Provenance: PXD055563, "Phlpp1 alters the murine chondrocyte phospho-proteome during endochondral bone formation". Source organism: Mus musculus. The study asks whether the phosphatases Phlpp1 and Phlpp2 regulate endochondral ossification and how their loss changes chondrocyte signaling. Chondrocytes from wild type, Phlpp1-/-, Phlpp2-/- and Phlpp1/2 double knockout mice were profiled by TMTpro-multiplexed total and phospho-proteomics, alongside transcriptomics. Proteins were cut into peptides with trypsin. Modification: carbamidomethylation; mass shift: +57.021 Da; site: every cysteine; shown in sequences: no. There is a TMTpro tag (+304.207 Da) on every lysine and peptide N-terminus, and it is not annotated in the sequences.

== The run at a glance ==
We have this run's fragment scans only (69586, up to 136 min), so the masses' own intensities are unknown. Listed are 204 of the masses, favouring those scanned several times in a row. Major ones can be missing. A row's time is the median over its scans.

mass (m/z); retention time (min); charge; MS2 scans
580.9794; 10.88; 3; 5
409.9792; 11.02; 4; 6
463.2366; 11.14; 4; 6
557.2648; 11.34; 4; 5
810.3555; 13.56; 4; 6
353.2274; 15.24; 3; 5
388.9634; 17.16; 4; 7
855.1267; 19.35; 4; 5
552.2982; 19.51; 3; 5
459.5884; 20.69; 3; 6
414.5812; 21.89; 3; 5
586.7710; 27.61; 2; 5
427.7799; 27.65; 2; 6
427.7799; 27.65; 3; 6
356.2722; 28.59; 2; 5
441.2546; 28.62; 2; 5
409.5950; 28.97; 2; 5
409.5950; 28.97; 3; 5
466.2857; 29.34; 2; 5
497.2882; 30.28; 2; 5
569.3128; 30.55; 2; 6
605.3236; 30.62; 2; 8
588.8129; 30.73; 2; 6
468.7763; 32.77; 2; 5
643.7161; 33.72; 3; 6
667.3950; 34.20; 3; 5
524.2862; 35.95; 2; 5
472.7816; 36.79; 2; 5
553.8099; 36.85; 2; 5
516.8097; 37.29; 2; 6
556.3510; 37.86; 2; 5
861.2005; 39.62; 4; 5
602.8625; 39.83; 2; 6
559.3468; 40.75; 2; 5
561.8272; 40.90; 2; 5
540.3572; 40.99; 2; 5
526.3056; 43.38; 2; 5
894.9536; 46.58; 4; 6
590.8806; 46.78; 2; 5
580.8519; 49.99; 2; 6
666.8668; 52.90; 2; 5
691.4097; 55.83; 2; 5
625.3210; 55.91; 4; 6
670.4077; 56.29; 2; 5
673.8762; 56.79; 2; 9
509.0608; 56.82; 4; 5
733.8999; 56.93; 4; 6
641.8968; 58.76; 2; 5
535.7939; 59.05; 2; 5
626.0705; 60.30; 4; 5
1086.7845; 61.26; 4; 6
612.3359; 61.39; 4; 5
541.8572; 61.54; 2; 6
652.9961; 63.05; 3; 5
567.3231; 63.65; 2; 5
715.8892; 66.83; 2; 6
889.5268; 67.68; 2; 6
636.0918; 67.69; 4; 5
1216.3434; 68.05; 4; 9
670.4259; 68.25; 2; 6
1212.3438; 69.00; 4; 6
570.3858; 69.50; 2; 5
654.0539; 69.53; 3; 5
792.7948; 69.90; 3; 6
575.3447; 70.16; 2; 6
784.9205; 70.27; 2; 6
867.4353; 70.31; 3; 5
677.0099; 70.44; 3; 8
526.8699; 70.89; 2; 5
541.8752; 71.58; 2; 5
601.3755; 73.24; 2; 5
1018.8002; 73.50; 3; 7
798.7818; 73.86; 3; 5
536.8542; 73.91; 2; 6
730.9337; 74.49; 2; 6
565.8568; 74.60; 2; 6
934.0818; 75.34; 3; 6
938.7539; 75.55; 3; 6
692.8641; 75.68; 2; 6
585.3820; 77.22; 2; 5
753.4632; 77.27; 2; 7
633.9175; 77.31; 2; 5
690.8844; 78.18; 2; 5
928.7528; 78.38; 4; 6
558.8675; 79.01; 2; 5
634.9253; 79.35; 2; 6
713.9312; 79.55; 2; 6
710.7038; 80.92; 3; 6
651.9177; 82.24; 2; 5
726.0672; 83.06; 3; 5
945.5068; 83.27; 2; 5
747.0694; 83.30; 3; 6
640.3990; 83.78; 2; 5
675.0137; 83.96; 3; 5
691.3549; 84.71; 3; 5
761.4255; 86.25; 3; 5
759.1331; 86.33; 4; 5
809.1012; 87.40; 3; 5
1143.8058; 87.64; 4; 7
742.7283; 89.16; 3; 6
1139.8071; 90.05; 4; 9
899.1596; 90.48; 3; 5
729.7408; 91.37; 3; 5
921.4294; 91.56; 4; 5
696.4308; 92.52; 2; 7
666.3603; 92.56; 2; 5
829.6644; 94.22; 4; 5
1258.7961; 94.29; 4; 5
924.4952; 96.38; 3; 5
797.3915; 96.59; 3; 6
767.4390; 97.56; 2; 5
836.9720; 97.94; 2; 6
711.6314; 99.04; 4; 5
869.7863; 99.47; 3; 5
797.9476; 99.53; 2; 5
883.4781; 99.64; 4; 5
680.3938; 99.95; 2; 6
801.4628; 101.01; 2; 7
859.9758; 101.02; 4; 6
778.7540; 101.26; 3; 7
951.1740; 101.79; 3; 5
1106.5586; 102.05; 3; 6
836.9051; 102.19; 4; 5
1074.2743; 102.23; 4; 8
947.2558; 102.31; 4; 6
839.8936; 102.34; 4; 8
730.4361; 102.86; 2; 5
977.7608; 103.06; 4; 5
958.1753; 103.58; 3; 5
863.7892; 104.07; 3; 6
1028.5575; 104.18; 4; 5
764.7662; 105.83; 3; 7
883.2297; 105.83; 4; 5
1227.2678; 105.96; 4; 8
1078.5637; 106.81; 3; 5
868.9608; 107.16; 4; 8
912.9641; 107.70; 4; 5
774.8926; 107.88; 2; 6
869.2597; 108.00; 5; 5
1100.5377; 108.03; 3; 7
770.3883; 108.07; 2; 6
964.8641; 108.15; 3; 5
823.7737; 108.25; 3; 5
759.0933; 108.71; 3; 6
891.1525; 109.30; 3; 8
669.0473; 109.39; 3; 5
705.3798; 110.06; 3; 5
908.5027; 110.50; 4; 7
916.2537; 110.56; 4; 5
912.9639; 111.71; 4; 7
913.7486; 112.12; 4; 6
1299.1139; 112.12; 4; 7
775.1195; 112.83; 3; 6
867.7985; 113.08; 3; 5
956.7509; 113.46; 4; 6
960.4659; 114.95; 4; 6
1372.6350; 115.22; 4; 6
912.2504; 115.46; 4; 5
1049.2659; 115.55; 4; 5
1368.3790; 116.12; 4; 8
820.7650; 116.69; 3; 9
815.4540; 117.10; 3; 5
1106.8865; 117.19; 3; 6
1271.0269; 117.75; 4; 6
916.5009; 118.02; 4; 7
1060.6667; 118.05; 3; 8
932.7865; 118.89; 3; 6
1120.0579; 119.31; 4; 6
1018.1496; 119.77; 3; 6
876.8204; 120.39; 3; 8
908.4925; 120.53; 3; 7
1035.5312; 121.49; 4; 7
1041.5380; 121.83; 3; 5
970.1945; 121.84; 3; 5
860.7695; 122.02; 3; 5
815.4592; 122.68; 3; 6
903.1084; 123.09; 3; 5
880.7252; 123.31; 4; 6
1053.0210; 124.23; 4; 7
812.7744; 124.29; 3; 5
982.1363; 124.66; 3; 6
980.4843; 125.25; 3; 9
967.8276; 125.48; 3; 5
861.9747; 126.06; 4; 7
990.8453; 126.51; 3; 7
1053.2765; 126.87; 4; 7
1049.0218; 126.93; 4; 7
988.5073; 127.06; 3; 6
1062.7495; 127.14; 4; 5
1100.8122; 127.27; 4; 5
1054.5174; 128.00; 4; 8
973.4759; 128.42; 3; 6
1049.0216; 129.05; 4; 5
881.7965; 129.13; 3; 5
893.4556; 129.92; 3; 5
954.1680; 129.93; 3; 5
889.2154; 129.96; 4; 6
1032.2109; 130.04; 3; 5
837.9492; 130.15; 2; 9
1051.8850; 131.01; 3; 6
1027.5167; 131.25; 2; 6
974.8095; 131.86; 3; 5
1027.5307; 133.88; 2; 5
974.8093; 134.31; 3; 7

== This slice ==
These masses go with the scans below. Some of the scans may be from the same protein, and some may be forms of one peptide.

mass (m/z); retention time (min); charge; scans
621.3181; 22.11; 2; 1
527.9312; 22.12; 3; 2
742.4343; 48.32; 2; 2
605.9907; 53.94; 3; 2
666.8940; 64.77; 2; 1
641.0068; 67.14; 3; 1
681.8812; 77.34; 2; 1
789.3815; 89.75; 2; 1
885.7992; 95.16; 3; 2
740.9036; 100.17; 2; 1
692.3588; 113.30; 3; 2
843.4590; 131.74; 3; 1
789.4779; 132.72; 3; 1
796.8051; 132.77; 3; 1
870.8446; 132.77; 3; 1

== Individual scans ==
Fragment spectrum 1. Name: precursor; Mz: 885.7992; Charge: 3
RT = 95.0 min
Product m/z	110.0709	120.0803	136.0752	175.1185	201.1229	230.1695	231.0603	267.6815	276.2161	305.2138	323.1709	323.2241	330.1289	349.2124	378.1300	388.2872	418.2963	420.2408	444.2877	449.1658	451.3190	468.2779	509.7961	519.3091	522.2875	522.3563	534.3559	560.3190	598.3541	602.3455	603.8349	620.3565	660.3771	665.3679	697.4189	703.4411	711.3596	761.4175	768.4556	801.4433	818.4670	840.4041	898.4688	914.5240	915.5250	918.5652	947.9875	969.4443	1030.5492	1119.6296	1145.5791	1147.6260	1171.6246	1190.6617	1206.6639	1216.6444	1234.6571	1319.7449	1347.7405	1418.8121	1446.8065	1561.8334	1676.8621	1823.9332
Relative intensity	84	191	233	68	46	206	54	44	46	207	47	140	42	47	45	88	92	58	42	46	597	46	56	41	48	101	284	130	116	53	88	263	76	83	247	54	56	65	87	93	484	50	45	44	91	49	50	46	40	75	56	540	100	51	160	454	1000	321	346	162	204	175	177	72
Interpreted peaks: {"1234.6571": "b8", "451.3190": "y1", "1147.6260": "b7", "818.4670": "b4", "1216.6444": "b8-H2O", "1347.7405": "b9", "1319.7449": "a9", "534.3559": "y2-CH4SO", "697.4189": "y3-CH4SO", "136.0752": "imm Y", "305.2138": "whole tag", "1446.8065": "b10", "120.0803": "imm F", "1676.8621": "b12", "1561.8334": "b11", "1418.8121": "a10", "1206.6639": "a8", "598.3541": "y2", "801.4433": "b4-NH3", "915.5250": "y5-CH4SO", "768.4556": "y4-CH4SO", "665.3679": "b9-H2O++", "1119.6296": "a7", "1823.9332": "b13", "761.4175": "y3", "509.7961": "b6++", "1145.5791": "y7-CH4SO", "703.4411": "b3", "231.0603": "internal-N(deam)D", "947.9875": "b14++", "201.1229": "internal-LS", "449.1658": "internal-N(deam)DFA", "378.1300": "internal-N(deam)DF", "914.5240": "b5-NH3", "330.1289": "internal-VN(deam)D", "1030.5492": "y6-CH4SO"}
Possible identities: {"RLEDLSESIVN(deam)DFAYM(ox)K": "98%"}
Protein: Transmembrane emp24 domain-containing protein 10 (Tmed10, Q9D1D4)

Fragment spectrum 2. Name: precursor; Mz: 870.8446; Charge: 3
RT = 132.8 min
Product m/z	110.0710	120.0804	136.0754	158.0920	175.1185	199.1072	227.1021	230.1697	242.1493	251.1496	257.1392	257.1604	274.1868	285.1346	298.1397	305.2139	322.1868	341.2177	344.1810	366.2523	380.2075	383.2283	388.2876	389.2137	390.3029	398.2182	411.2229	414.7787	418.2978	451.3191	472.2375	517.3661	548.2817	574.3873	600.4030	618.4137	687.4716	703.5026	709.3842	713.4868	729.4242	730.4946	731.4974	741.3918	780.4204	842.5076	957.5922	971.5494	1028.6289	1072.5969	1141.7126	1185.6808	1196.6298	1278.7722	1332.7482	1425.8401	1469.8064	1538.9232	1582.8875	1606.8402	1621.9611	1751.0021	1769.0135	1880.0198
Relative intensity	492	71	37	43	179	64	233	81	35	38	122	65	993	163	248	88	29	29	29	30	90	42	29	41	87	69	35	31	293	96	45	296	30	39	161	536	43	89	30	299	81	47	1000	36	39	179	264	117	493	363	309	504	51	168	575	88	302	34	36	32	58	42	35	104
Interpreted peaks: {"731.4974": "b4", "274.1868": "y2", "1332.7482": "y11", "618.4137": "b3", "1185.6808": "y10", "1028.6289": "b7", "110.0710": "imm H", "1072.5969": "y9", "1141.7126": "b8", "1469.8064": "y12", "713.4868": "b4-H2O", "517.3661": "b2", "418.2978": "b1", "957.5922": "b6", "298.1397": "internal-PEA", "227.1021": "internal-PE", "175.1185": "y1", "842.5076": "y7", "1278.7722": "b9", "285.1346": "internal-HF", "600.4030": "b3-H2O", "257.1392": "internal-HF-CO", "971.5494": "y8", "1880.0198": "y16", "703.5026": "a4", "1425.8401": "b10", "305.2139": "whole tag", "390.3029": "a1", "729.4242": "y6", "120.0804": "imm F", "398.2182": "internal-IHF", "257.1604": "y2-NH3", "199.1072": "internal-PE-CO", "1621.9611": "b12-H2O", "472.2375": "internal-TEIQ", "158.0920": "y1-NH3", "1751.0021": "b13-H2O", "389.2137": "y3", "251.1496": "internal-IH", "1582.8875": "y13", "242.1493": "internal-IQ", "1769.0135": "b13", "411.2229": "internal-LPEA", "1538.9232": "b11", "548.2817": "internal-PEAIH", "344.1810": "internal-LTE", "322.1868": "internal-AIH", "341.2177": "internal-IQV"}
Possible identities: {"LVTLPEAIHFLTEIQVLDVR": "99%"}
Protein: Protein flightless-1 homolog (Flii, Q9JJ28)

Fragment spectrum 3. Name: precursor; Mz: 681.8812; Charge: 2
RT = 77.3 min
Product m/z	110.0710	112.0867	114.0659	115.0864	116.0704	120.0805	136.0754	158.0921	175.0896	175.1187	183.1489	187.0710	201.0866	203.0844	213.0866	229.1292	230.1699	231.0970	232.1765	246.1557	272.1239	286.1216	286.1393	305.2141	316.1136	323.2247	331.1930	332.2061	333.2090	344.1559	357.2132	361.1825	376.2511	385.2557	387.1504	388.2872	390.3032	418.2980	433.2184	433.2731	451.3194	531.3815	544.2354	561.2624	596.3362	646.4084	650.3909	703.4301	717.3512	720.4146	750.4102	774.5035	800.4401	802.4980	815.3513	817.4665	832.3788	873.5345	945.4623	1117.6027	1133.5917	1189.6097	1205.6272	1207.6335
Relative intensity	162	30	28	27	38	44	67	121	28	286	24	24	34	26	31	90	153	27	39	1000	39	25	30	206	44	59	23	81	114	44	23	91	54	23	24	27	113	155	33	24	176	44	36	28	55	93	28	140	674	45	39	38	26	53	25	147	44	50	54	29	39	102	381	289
Interpreted peaks: {"246.1557": "y2", "717.3512": "y7", "175.1187": "y1", "305.2141": "whole tag", "418.2980": "b1", "703.4301": "b4", "158.0921": "y1-NH3", "390.3032": "a1", "646.4084": "b3", "361.1825": "y3", "229.1292": "y2-NH3", "945.4623": "y9", "802.4980": "b5", "873.5345": "b6", "832.3788": "y8", "531.3815": "b2", "316.1136": "internal-AED", "344.1559": "y3-NH3", "272.1239": "internal-DGV", "774.5035": "a5", "544.2354": "y5-NH3", "201.0866": "internal-AE", "112.0867": "imm R-NH3", "286.1393": "internal-LDG", "1117.6027": "b8", "561.2624": "y5", "815.3513": "y8-NH3", "187.0710": "internal-DA", "387.1504": "internal-AEDA"}
Possible identities: {"LLDGVAEDAR": "99%"}
Protein: Polycystin-2 (Pkd2, O35245)

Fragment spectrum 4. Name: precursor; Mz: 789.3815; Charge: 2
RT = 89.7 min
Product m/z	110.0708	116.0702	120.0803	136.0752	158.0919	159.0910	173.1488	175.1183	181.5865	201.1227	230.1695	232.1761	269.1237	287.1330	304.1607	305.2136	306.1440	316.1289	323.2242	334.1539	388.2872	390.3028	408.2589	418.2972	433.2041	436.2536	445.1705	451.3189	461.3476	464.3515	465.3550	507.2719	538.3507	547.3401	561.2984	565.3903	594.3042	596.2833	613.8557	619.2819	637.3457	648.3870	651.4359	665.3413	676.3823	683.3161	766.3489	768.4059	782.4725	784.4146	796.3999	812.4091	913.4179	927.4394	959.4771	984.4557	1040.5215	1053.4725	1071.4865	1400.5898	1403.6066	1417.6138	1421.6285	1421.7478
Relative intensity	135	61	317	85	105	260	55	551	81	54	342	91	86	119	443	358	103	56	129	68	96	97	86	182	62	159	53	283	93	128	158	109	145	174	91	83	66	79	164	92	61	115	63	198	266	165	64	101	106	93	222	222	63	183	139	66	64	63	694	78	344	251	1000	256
Interpreted peaks: {"1071.4865": "y8", "175.1183": "y1", "304.1607": "y2", "305.2136": "whole tag", "120.0803": "imm F", "159.0910": "imm W", "812.4091": "b5", "665.3413": "b4", "959.4771": "b6", "287.1330": "y2-NH3", "507.2719": "b2", "158.0919": "y1-NH3", "306.1440": "internal-SAF", "784.4146": "a5", "619.2819": "y4", "594.3042": "b3", "984.4557": "y7", "766.3489": "y5", "1053.4725": "y8-H2O", "913.4179": "y6", "433.2041": "y3", "637.3457": "a4", "445.1705": "internal-WEE"}
Possible identities: {"SDSAFFWEER": "99%"}
Protein: Rho-associated protein kinase 2 (Rock2, P70336) (or a close relative)

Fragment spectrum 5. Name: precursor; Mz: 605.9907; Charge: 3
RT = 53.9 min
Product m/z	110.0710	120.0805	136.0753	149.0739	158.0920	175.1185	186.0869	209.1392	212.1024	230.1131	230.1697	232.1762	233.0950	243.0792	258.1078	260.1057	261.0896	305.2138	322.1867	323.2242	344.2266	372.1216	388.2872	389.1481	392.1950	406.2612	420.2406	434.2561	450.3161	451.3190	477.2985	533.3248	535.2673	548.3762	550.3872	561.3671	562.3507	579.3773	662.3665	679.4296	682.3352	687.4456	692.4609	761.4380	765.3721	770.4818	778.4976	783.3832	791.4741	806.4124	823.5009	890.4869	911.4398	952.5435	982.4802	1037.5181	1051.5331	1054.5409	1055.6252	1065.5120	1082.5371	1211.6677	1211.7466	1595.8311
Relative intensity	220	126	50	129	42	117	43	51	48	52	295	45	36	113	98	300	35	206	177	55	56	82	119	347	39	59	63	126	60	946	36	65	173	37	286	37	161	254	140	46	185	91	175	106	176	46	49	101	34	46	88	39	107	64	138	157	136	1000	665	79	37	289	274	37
Interpreted peaks: {"451.3190": "y1", "550.3872": "y2", "110.0710": "imm H", "305.2138": "whole tag", "682.3352": "b3", "765.3721": "b4-H2O", "535.2673": "b2", "982.4802": "b6", "120.0805": "imm F", "911.4398": "b5", "783.3832": "b4", "687.4456": "y3", "1065.5120": "b7-CH4SO", "420.2406": "b1", "344.2266": "y3++", "770.4818": "y4-CH4SO"}
Possible identities: {"DDFTQAM(ox)HVK": "99%"}
Protein: Leucine-rich PPR motif-containing protein, mitochondrial (Lrpprc, Q6PB66)

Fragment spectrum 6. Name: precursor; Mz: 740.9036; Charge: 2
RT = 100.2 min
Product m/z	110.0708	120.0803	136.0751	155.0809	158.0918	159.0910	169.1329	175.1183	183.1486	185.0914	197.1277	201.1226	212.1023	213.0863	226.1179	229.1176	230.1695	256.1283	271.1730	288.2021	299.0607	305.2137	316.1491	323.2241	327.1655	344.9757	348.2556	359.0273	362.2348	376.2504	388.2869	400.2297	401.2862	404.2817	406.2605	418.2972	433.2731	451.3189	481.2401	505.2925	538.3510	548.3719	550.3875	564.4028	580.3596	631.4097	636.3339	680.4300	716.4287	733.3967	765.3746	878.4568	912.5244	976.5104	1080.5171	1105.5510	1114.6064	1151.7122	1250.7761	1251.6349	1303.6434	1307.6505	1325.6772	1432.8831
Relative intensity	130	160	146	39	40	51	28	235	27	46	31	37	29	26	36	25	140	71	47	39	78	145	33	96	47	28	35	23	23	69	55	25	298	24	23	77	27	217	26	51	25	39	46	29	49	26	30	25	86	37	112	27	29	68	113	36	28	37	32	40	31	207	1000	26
Interpreted peaks: {"401.2862": "y3", "175.1183": "y1", "305.2137": "whole tag", "1080.5171": "b7", "765.3746": "b4", "716.4287": "y6", "376.2504": "b1", "976.5104": "y8", "505.2925": "b2", "271.1730": "y2-NH3", "158.0918": "y1-NH3", "288.2021": "y2", "1105.5510": "y9", "348.2556": "a1", "316.1491": "internal-LSD", "636.3339": "b3", "878.4568": "b5"}
Possible identities: {"AEMELSDLIR": "99%"}
Protein: Polycystin-2 (Pkd2, O35245)

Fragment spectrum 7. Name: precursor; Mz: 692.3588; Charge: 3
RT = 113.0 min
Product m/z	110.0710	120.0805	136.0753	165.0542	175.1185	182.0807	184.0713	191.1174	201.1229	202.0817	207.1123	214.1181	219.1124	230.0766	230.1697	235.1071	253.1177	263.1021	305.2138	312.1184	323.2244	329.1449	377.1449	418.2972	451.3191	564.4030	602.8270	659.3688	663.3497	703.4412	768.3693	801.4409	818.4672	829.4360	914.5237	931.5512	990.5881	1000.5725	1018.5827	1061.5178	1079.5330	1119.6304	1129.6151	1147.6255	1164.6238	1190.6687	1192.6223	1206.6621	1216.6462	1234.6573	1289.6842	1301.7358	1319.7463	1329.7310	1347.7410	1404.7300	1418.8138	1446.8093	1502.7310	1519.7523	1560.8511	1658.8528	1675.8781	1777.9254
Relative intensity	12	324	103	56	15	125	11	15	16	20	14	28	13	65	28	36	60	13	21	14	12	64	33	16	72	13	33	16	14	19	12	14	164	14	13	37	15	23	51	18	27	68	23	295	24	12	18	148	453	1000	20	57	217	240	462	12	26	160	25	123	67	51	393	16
Against scan 1, this peptide measures about 580.32 Da lighter. Shared peaks include scan 1's b3, b4, b7, b8, b9 and b10.
Interpreted peaks: {"1234.6573": "b8", "1347.7410": "b9", "1216.6462": "b8-H2O", "1675.8781": "b12", "120.0805": "imm F", "1147.6255": "b7", "1329.7310": "b9-H2O", "1319.7463": "a9", "818.4672": "b4", "1446.8093": "b10", "1206.6621": "a8", "182.0807": "y1", "136.0753": "imm Y", "1119.6304": "a7", "1560.8511": "b11", "230.0766": "internal-ND", "329.1449": "internal-VND", "253.1177": "y2", "1018.5827": "b6", "1658.8528": "b12-NH3", "931.5512": "b5", "235.1071": "y2-H2O", "377.1449": "internal-NDF", "214.1181": "internal-VN", "1418.8138": "a10", "1000.5725": "b6-H2O", "1129.6151": "b7-H2O", "305.2138": "whole tag", "202.0817": "internal-ND-CO", "703.4412": "b3", "201.1229": "internal-LS", "990.5881": "a6", "191.1174": "internal-FA-CO", "801.4409": "b4-NH3", "829.4360": "b12-H2O++", "263.1021": "internal-DF", "914.5237": "b5-NH3", "219.1124": "internal-FA"}
Possible identities: {"RLEDLSESIVNDFAY": "99%"}
Protein: Transmembrane emp24 domain-containing protein 10 (Tmed10, Q9D1D4)

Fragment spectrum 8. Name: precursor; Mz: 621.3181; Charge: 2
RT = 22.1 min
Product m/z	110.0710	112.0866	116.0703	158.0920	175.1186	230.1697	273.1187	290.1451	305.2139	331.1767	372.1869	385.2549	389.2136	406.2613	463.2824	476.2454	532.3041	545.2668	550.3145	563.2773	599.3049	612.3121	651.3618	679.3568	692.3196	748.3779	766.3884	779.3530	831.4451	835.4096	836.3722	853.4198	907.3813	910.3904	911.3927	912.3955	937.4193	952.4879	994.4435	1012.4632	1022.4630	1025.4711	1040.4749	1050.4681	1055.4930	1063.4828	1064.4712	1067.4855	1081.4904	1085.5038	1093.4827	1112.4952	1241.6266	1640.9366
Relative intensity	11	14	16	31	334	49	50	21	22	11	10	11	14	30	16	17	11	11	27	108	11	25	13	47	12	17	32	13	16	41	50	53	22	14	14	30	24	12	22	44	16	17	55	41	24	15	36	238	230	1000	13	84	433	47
Interpreted peaks: {"1241.6266": "parent", "175.1186": "y1", "563.2773": "y5", "853.4198": "b6", "273.1187": "y2-NH3", "836.3722": "y8", "679.3568": "b4", "835.4096": "b6-H2O", "766.3884": "b5", "158.0920": "y1-NH3", "406.2613": "b1", "550.3145": "b3", "612.3121": "parent-H2O++", "305.2139": "whole tag", "290.1451": "y2", "476.2454": "y4", "748.3779": "b5-H2O", "463.2824": "b2", "112.0866": "imm R-NH3", "389.2136": "y3", "779.3530": "y7", "651.3618": "a4", "952.4879": "b7", "692.3196": "y6", "545.2668": "y5-H2O", "532.3041": "b3-H2O", "372.1869": "y3-NH3"}
Possible identities: {"TGSESSVDR": "99%"}
Protein: Coatomer subunit gamma-2 (Copg2, Q9QXK3)

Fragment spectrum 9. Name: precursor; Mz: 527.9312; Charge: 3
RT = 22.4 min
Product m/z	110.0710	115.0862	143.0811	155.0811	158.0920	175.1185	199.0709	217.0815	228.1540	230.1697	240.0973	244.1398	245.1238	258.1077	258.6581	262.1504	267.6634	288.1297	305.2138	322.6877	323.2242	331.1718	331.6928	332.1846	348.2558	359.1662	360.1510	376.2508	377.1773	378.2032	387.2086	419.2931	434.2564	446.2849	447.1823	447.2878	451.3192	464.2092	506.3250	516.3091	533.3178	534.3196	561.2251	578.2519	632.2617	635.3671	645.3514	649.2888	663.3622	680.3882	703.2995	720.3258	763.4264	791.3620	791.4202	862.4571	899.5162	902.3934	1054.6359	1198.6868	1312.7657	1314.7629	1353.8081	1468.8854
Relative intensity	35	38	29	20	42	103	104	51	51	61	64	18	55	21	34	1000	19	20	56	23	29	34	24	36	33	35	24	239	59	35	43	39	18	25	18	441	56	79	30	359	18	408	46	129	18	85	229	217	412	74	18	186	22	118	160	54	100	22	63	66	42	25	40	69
Interpreted peaks: {"262.1504": "y2", "447.2878": "b2", "663.3622": "b4", "534.3196": "b3", "516.3091": "b3-H2O", "376.2508": "b1", "645.3514": "b4-H2O", "649.2888": "y6", "720.3258": "y7", "791.4202": "b5", "578.2519": "y5", "791.3620": "y8", "199.0709": "internal-SE-H2O", "175.1185": "y1", "635.3671": "a4", "464.2092": "y4", "240.0973": "internal-EQ-H2O", "377.1773": "y3", "305.2138": "whole tag", "245.1238": "y2-NH3", "862.4571": "b6", "217.0815": "internal-SE", "561.2251": "y5-NH3", "158.0920": "y1-NH3", "419.2931": "a2", "115.0862": "internal-AA-CO", "359.1662": "y3-H2O", "348.2558": "a1", "506.3250": "a3", "143.0811": "internal-AA", "360.1510": "y3-NH3", "763.4264": "a5", "902.3934": "y9-NH3", "258.1077": "internal-EQ", "447.1823": "y4-NH3", "703.2995": "y7-NH3", "244.1398": "y2-H2O", "632.2617": "y6-NH3"}
Possible identities: {"AASEQAAANSN(deam)SR": "99%"}
Protein: Lipase maturation factor 2 (Lmf2, Q8C3X8)

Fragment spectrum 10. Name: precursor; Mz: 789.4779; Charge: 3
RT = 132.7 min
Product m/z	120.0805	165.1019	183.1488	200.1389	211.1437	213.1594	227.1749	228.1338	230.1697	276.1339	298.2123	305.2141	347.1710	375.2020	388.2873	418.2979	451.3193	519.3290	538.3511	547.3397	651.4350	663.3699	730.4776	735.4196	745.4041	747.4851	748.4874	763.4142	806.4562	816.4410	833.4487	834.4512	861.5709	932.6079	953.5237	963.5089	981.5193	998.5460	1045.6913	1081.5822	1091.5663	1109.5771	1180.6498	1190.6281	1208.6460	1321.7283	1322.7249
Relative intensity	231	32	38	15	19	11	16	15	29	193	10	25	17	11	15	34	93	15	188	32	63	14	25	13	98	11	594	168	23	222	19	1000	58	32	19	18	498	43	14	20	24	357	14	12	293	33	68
Interpreted peaks: {"834.4512": "b5", "748.4874": "y4", "981.5193": "b6", "1109.5771": "b7", "1208.6460": "b8", "120.0805": "imm F", "816.4410": "b5-H2O", "276.1339": "internal-FQ", "538.3511": "y2", "763.4142": "b4", "745.4041": "b4-H2O", "451.3193": "y1", "651.4350": "y3", "861.5709": "y5", "183.1488": "internal-LP-CO", "418.2979": "b1", "1321.7283": "b9", "547.3397": "b2", "932.6079": "y6", "305.2141": "whole tag", "730.4776": "y4-H2O", "1091.5663": "b7-H2O", "806.4562": "a5", "1081.5822": "a7", "953.5237": "a6", "211.1437": "internal-LP", "963.5089": "b6-H2O", "347.1710": "internal-AFQ", "227.1749": "internal-LL", "200.1389": "internal-QV-CO", "228.1338": "internal-QV", "1180.6498": "a8", "1045.6913": "y7", "735.4196": "a4", "1190.6281": "b8-H2O", "213.1594": "internal-VL", "375.2020": "internal-FQV", "298.2123": "internal-LLA"}
Possible identities: {"LEDTAFQVLLALPLSK": "99%"}
Protein: Leucine-rich PPR motif-containing protein, mitochondrial (Lrpprc, Q6PB66)

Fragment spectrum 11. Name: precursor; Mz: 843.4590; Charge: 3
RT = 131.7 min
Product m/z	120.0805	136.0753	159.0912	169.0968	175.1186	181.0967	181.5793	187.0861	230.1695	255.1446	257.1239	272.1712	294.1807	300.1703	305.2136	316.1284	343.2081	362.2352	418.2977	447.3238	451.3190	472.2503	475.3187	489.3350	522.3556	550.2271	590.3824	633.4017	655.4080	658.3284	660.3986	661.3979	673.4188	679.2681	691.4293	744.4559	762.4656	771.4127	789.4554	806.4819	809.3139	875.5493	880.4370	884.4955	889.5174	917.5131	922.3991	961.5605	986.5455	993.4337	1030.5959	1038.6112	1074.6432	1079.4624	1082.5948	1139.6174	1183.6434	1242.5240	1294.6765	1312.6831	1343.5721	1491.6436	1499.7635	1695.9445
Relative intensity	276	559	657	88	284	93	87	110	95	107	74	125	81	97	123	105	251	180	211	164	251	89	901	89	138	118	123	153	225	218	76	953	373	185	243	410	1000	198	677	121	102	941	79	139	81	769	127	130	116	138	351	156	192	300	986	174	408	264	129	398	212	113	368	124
Interpreted peaks: {"1082.5948": "y9", "661.3979": "b3", "475.3187": "b2", "917.5131": "b5", "789.4554": "b4", "159.0912": "imm W", "1183.6434": "y10", "1312.6831": "y11", "1030.5959": "b6", "175.1186": "y1", "343.2081": "y3", "658.3284": "y5", "771.4127": "y6", "362.2352": "b1", "447.3238": "a2", "633.4017": "a3", "884.4955": "y7", "1294.6765": "y11-H2O", "272.1712": "y2", "305.2136": "whole tag", "255.1446": "y2-NH3", "316.1284": "internal-WE", "300.1703": "internal-LW", "472.2503": "y4", "169.0968": "internal-AP", "889.5174": "a5", "257.1239": "internal-QQ"}
Possible identities: {"GLWQQLWETPTLLWEAPR": "99%"}
Protein: Lipase maturation factor 2 (Lmf2, Q8C3X8)

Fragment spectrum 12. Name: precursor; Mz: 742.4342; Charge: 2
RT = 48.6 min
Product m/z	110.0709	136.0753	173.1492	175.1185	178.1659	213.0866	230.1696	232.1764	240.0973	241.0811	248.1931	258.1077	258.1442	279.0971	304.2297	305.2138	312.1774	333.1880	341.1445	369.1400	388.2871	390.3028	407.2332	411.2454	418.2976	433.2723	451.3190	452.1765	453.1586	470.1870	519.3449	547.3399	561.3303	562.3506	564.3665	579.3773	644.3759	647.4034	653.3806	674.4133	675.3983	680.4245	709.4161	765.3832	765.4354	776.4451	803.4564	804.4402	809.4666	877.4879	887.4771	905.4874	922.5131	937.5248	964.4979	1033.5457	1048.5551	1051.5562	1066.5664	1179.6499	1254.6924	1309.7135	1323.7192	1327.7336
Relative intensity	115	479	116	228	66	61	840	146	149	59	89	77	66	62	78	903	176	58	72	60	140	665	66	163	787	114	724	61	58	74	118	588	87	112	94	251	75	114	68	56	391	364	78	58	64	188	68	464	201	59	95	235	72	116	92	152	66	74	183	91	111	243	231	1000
Interpreted peaks: {"305.2138": "whole tag", "418.2976": "b1", "451.3190": "y1", "390.3028": "a1", "547.3399": "b2", "804.4402": "b4", "675.3983": "b3", "680.4245": "y3", "579.3773": "y2", "905.4874": "b5", "809.4666": "y4", "776.4451": "a4", "1066.5664": "y6", "1033.5457": "b6", "240.0973": "internal-EQ-H2O", "519.3449": "a2", "937.5248": "y5", "647.4034": "a3", "562.3506": "y2-NH3", "887.4771": "b5-H2O", "258.1077": "internal-EQ", "1048.5551": "y6-H2O", "877.4879": "a5"}
Possible identities: {"IEQETQK": "99%"}
Protein: Rho-associated protein kinase 2 (Rock2, P70336)

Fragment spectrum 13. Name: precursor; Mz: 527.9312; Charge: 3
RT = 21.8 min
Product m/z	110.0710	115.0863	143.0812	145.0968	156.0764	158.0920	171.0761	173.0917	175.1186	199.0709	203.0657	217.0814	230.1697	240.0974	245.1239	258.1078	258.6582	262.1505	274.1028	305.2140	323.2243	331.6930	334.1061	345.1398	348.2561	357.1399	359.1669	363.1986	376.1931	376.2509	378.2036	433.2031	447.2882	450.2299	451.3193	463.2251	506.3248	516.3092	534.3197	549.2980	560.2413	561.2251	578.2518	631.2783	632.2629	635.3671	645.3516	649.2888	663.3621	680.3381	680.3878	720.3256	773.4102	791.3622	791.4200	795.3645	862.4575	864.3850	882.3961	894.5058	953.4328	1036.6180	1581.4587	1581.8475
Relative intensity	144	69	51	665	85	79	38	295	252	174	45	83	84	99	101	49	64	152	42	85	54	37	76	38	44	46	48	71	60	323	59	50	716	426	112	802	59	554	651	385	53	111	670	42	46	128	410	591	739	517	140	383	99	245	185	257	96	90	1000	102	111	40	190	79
Same precursor as scan 9. A modification may sit on another residue here, which would move the fragments between the two sites. Recurring here: scan 9's b5, b6, y1, y2, y5, y6, y7 and y8.
Interpreted peaks: {"463.2251": "y4", "663.3621": "b4", "447.2882": "b2", "578.2518": "y5", "534.3197": "b3", "649.2888": "y6", "516.3092": "b3-H2O", "645.3516": "b4-H2O", "720.3256": "y7", "376.2509": "b1", "175.1186": "y1", "791.3622": "y8", "791.4200": "b5", "199.0709": "internal-SE-H2O", "262.1505": "y2", "635.3671": "a4", "561.2251": "y5-NH3", "245.1239": "y2-NH3", "240.0974": "internal-EQ-H2O", "773.4102": "b5-H2O", "862.4575": "b6", "305.2140": "whole tag", "217.0814": "internal-SE", "158.0920": "y1-NH3", "115.0863": "internal-AA-CO", "376.1931": "y3", "506.3248": "a3", "560.2413": "y5-H2O", "143.0812": "internal-AA", "258.1078": "internal-EQ", "359.1669": "y3-NH3", "632.2629": "y6-NH3", "203.0657": "internal-N(deam)S", "348.2561": "a1", "274.1028": "internal-AN(deam)S", "631.2783": "y6-H2O", "345.1398": "internal-SEQ"}
Possible identities: {"AASEQAAAN(deam)SNSR": "99%"}
Protein: Lipase maturation factor 2 (Lmf2, Q8C3X8)

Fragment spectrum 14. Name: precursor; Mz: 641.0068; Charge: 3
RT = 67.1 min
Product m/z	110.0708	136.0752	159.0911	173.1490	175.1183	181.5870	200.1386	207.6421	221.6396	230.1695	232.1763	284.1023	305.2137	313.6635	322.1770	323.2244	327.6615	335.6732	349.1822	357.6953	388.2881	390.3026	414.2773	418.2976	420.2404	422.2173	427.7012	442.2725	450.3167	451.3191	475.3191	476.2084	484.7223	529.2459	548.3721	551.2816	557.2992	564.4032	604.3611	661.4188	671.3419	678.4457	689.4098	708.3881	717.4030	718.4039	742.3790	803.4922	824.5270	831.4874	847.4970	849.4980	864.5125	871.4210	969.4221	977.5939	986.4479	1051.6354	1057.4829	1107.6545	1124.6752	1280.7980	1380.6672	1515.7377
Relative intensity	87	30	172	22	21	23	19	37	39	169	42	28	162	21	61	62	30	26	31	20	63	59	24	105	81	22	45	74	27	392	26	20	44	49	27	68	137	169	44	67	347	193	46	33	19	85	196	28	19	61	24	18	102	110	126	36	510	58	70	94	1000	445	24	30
Interpreted peaks: {"986.4479": "b6", "451.3191": "y1", "671.3419": "b3", "742.3790": "b4", "678.4457": "y3", "159.0911": "imm W", "564.4032": "y2", "305.2137": "whole tag", "557.2992": "b2", "969.4221": "b6-NH3", "871.4210": "b5", "110.0708": "imm H", "442.2725": "b1", "1057.4829": "b7", "661.4188": "y3-NH3", "529.2459": "b7++", "427.7012": "b5-NH3++", "484.7223": "b6-H2O++", "221.6396": "b1++", "327.6615": "b3-NH3++", "847.4970": "y4-NH3", "414.2773": "a1"}
Possible identities: {"HDNAEDAWNLK": "99%"}
Protein: Leucine-rich PPR motif-containing protein, mitochondrial (Lrpprc, Q6PB66)

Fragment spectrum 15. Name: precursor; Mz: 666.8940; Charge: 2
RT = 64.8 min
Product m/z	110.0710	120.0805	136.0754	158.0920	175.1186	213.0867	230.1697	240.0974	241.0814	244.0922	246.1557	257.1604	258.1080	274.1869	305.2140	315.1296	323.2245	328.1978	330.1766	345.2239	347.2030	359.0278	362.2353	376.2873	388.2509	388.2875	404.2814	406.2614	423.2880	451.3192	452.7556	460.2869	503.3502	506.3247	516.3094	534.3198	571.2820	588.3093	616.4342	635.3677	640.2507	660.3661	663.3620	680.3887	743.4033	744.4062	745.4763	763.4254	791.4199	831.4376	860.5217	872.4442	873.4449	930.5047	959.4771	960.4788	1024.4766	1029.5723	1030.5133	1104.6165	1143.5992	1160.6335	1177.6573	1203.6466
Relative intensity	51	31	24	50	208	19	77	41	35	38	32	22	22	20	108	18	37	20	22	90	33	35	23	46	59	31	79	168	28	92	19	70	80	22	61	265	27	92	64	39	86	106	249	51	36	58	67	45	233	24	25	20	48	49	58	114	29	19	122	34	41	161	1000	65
Interpreted peaks: {"175.1186": "y1", "305.2140": "whole tag", "588.3093": "y5", "345.2239": "y3", "503.3502": "b2", "404.2814": "b1", "745.4763": "b4", "616.4342": "b3", "158.0920": "y1-NH3", "376.2873": "a1", "571.2820": "y5-NH3", "257.1604": "y2-NH3", "274.1869": "y2", "328.1978": "y3-NH3"}
Possible identities: {"VVLENEAVR": "99%"}
Protein: Coatomer subunit gamma-2 (Copg2, Q9QXK3)
Another precursor seems to contribute: TQEQLASEM(ox)AELTAR, 3+, precursor 666.68. Ions: y2 246.1557, y3 347.2030, y4 460.2869, b2 534.3198, y6 660.3661, b3 663.3620, b4 791.4199

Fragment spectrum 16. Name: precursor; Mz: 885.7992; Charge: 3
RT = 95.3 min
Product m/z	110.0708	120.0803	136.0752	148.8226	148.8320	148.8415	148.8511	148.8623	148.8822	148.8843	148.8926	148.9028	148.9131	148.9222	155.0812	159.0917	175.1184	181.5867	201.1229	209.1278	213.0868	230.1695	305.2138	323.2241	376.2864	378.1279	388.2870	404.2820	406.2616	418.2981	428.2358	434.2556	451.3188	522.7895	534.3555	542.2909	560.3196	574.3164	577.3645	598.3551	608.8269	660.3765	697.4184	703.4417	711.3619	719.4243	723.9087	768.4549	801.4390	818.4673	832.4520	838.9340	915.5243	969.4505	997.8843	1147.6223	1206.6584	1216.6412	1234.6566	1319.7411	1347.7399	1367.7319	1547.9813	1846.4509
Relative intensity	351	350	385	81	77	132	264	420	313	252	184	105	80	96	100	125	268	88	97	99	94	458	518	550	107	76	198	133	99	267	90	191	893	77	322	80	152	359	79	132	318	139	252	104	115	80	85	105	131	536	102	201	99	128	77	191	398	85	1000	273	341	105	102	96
Same precursor as scan 1 and at about the same time. The peaks in common include scan 1's b3, b4, b7, b8, b9, y1 and y2.
Interpreted peaks: {"1234.6566": "b8", "451.3188": "y1", "818.4673": "b4", "305.2138": "whole tag", "1206.6584": "a8", "136.0752": "imm Y", "574.3164": "b7++", "120.0803": "imm F", "1347.7399": "b9", "534.3555": "y2-CH4SO", "608.8269": "b8-H2O++", "1319.7411": "a9", "697.4184": "y3-CH4SO", "838.9340": "b12++", "1147.6223": "b7", "598.3551": "y2", "801.4390": "b4-NH3", "711.3619": "y9++", "768.4549": "y4-CH4SO", "703.4417": "b3", "832.4520": "y4", "915.5243": "y5-CH4SO", "723.9087": "b10++", "1216.6412": "b8-H2O", "378.1279": "internal-N(deam)DF"}
Possible identities: {"RLEDLSESIVN(deam)DFAYM(ox)K": "95%"}
Protein: Transmembrane emp24 domain-containing protein 10 (Tmed10, Q9D1D4)

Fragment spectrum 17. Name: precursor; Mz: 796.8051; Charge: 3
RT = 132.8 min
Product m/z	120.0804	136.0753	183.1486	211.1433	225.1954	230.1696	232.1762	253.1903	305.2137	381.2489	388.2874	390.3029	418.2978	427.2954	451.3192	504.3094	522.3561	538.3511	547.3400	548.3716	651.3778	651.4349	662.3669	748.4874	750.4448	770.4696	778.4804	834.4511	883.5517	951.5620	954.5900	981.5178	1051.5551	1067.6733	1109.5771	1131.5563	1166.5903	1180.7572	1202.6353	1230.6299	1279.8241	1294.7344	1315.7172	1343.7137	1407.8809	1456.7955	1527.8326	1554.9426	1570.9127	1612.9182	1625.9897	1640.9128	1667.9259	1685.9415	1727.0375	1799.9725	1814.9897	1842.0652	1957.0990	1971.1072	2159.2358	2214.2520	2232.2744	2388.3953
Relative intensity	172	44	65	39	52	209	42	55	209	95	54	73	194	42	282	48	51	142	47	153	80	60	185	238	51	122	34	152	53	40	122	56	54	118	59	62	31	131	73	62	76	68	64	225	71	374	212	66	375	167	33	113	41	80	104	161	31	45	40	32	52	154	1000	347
Interpreted peaks: none made
Possible identities: unknown

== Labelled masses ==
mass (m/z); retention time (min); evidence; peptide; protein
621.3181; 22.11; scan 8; TGSESSVDR; Copg2
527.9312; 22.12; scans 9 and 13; AASEQAAANSN(deam)SR; Lmf2
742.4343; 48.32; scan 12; IEQETQK; Rock2
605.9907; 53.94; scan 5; DDFTQAM(ox)HVK; Lrpprc
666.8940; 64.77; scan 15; VVLENEAVR; Copg2
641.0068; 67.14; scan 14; HDNAEDAWNLK; Lrpprc
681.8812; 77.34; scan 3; LLDGVAEDAR; Pkd2
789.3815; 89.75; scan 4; SDSAFFWEER; Rock2 (or a close relative)
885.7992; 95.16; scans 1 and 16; RLEDLSESIVN(deam)DFAYM(ox)K; Tmed10
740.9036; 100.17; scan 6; AEMELSDLIR; Pkd2
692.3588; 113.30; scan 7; RLEDLSESIVNDFAY; Tmed10
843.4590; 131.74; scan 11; GLWQQLWETPTLLWEAPR; Lmf2
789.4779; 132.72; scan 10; LEDTAFQVLLALPLSK; Lrpprc
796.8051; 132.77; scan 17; unknown; -
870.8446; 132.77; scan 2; LVTLPEAIHFLTEIQVLDVR; Flii

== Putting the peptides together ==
- Scans 1, 7 and 16: 2 peptides of Transmembrane emp24 domain-containing protein 10 (Tmed10, Q9D1D4). These scans cover residues 153-169 of its 219 residues.
- Scans 3 and 6: 2 peptides of Polycystin-2 (Pkd2, O35245). These scans cover residues 694-703 and 882-891 of its 966 residues.
- Scans 4 and 12: 2 peptides of Rho-associated protein kinase 2 (Rock2, P70336). These scans cover residues 132-141 and 796-802 of its 1388 residues. 1 of the peptides could also come from a close relative.
- Scans 5, 10 and 14: 3 peptides of Leucine-rich PPR motif-containing protein, mitochondrial (Lrpprc, Q6PB66). These scans cover residues 349-364, 723-733 and 1080-1089 of its 1392 residues.
- Scans 8 and 15: 2 peptides of Coatomer subunit gamma-2 (Copg2, Q9QXK3). These scans cover residues 351-359 and 480-488 of its 871 residues.
- Scans 9, 11 and 13: 2 peptides of Lipase maturation factor 2 (Lmf2, Q8C3X8). These scans cover residues 52-69 and 681-693 of its 702 residues.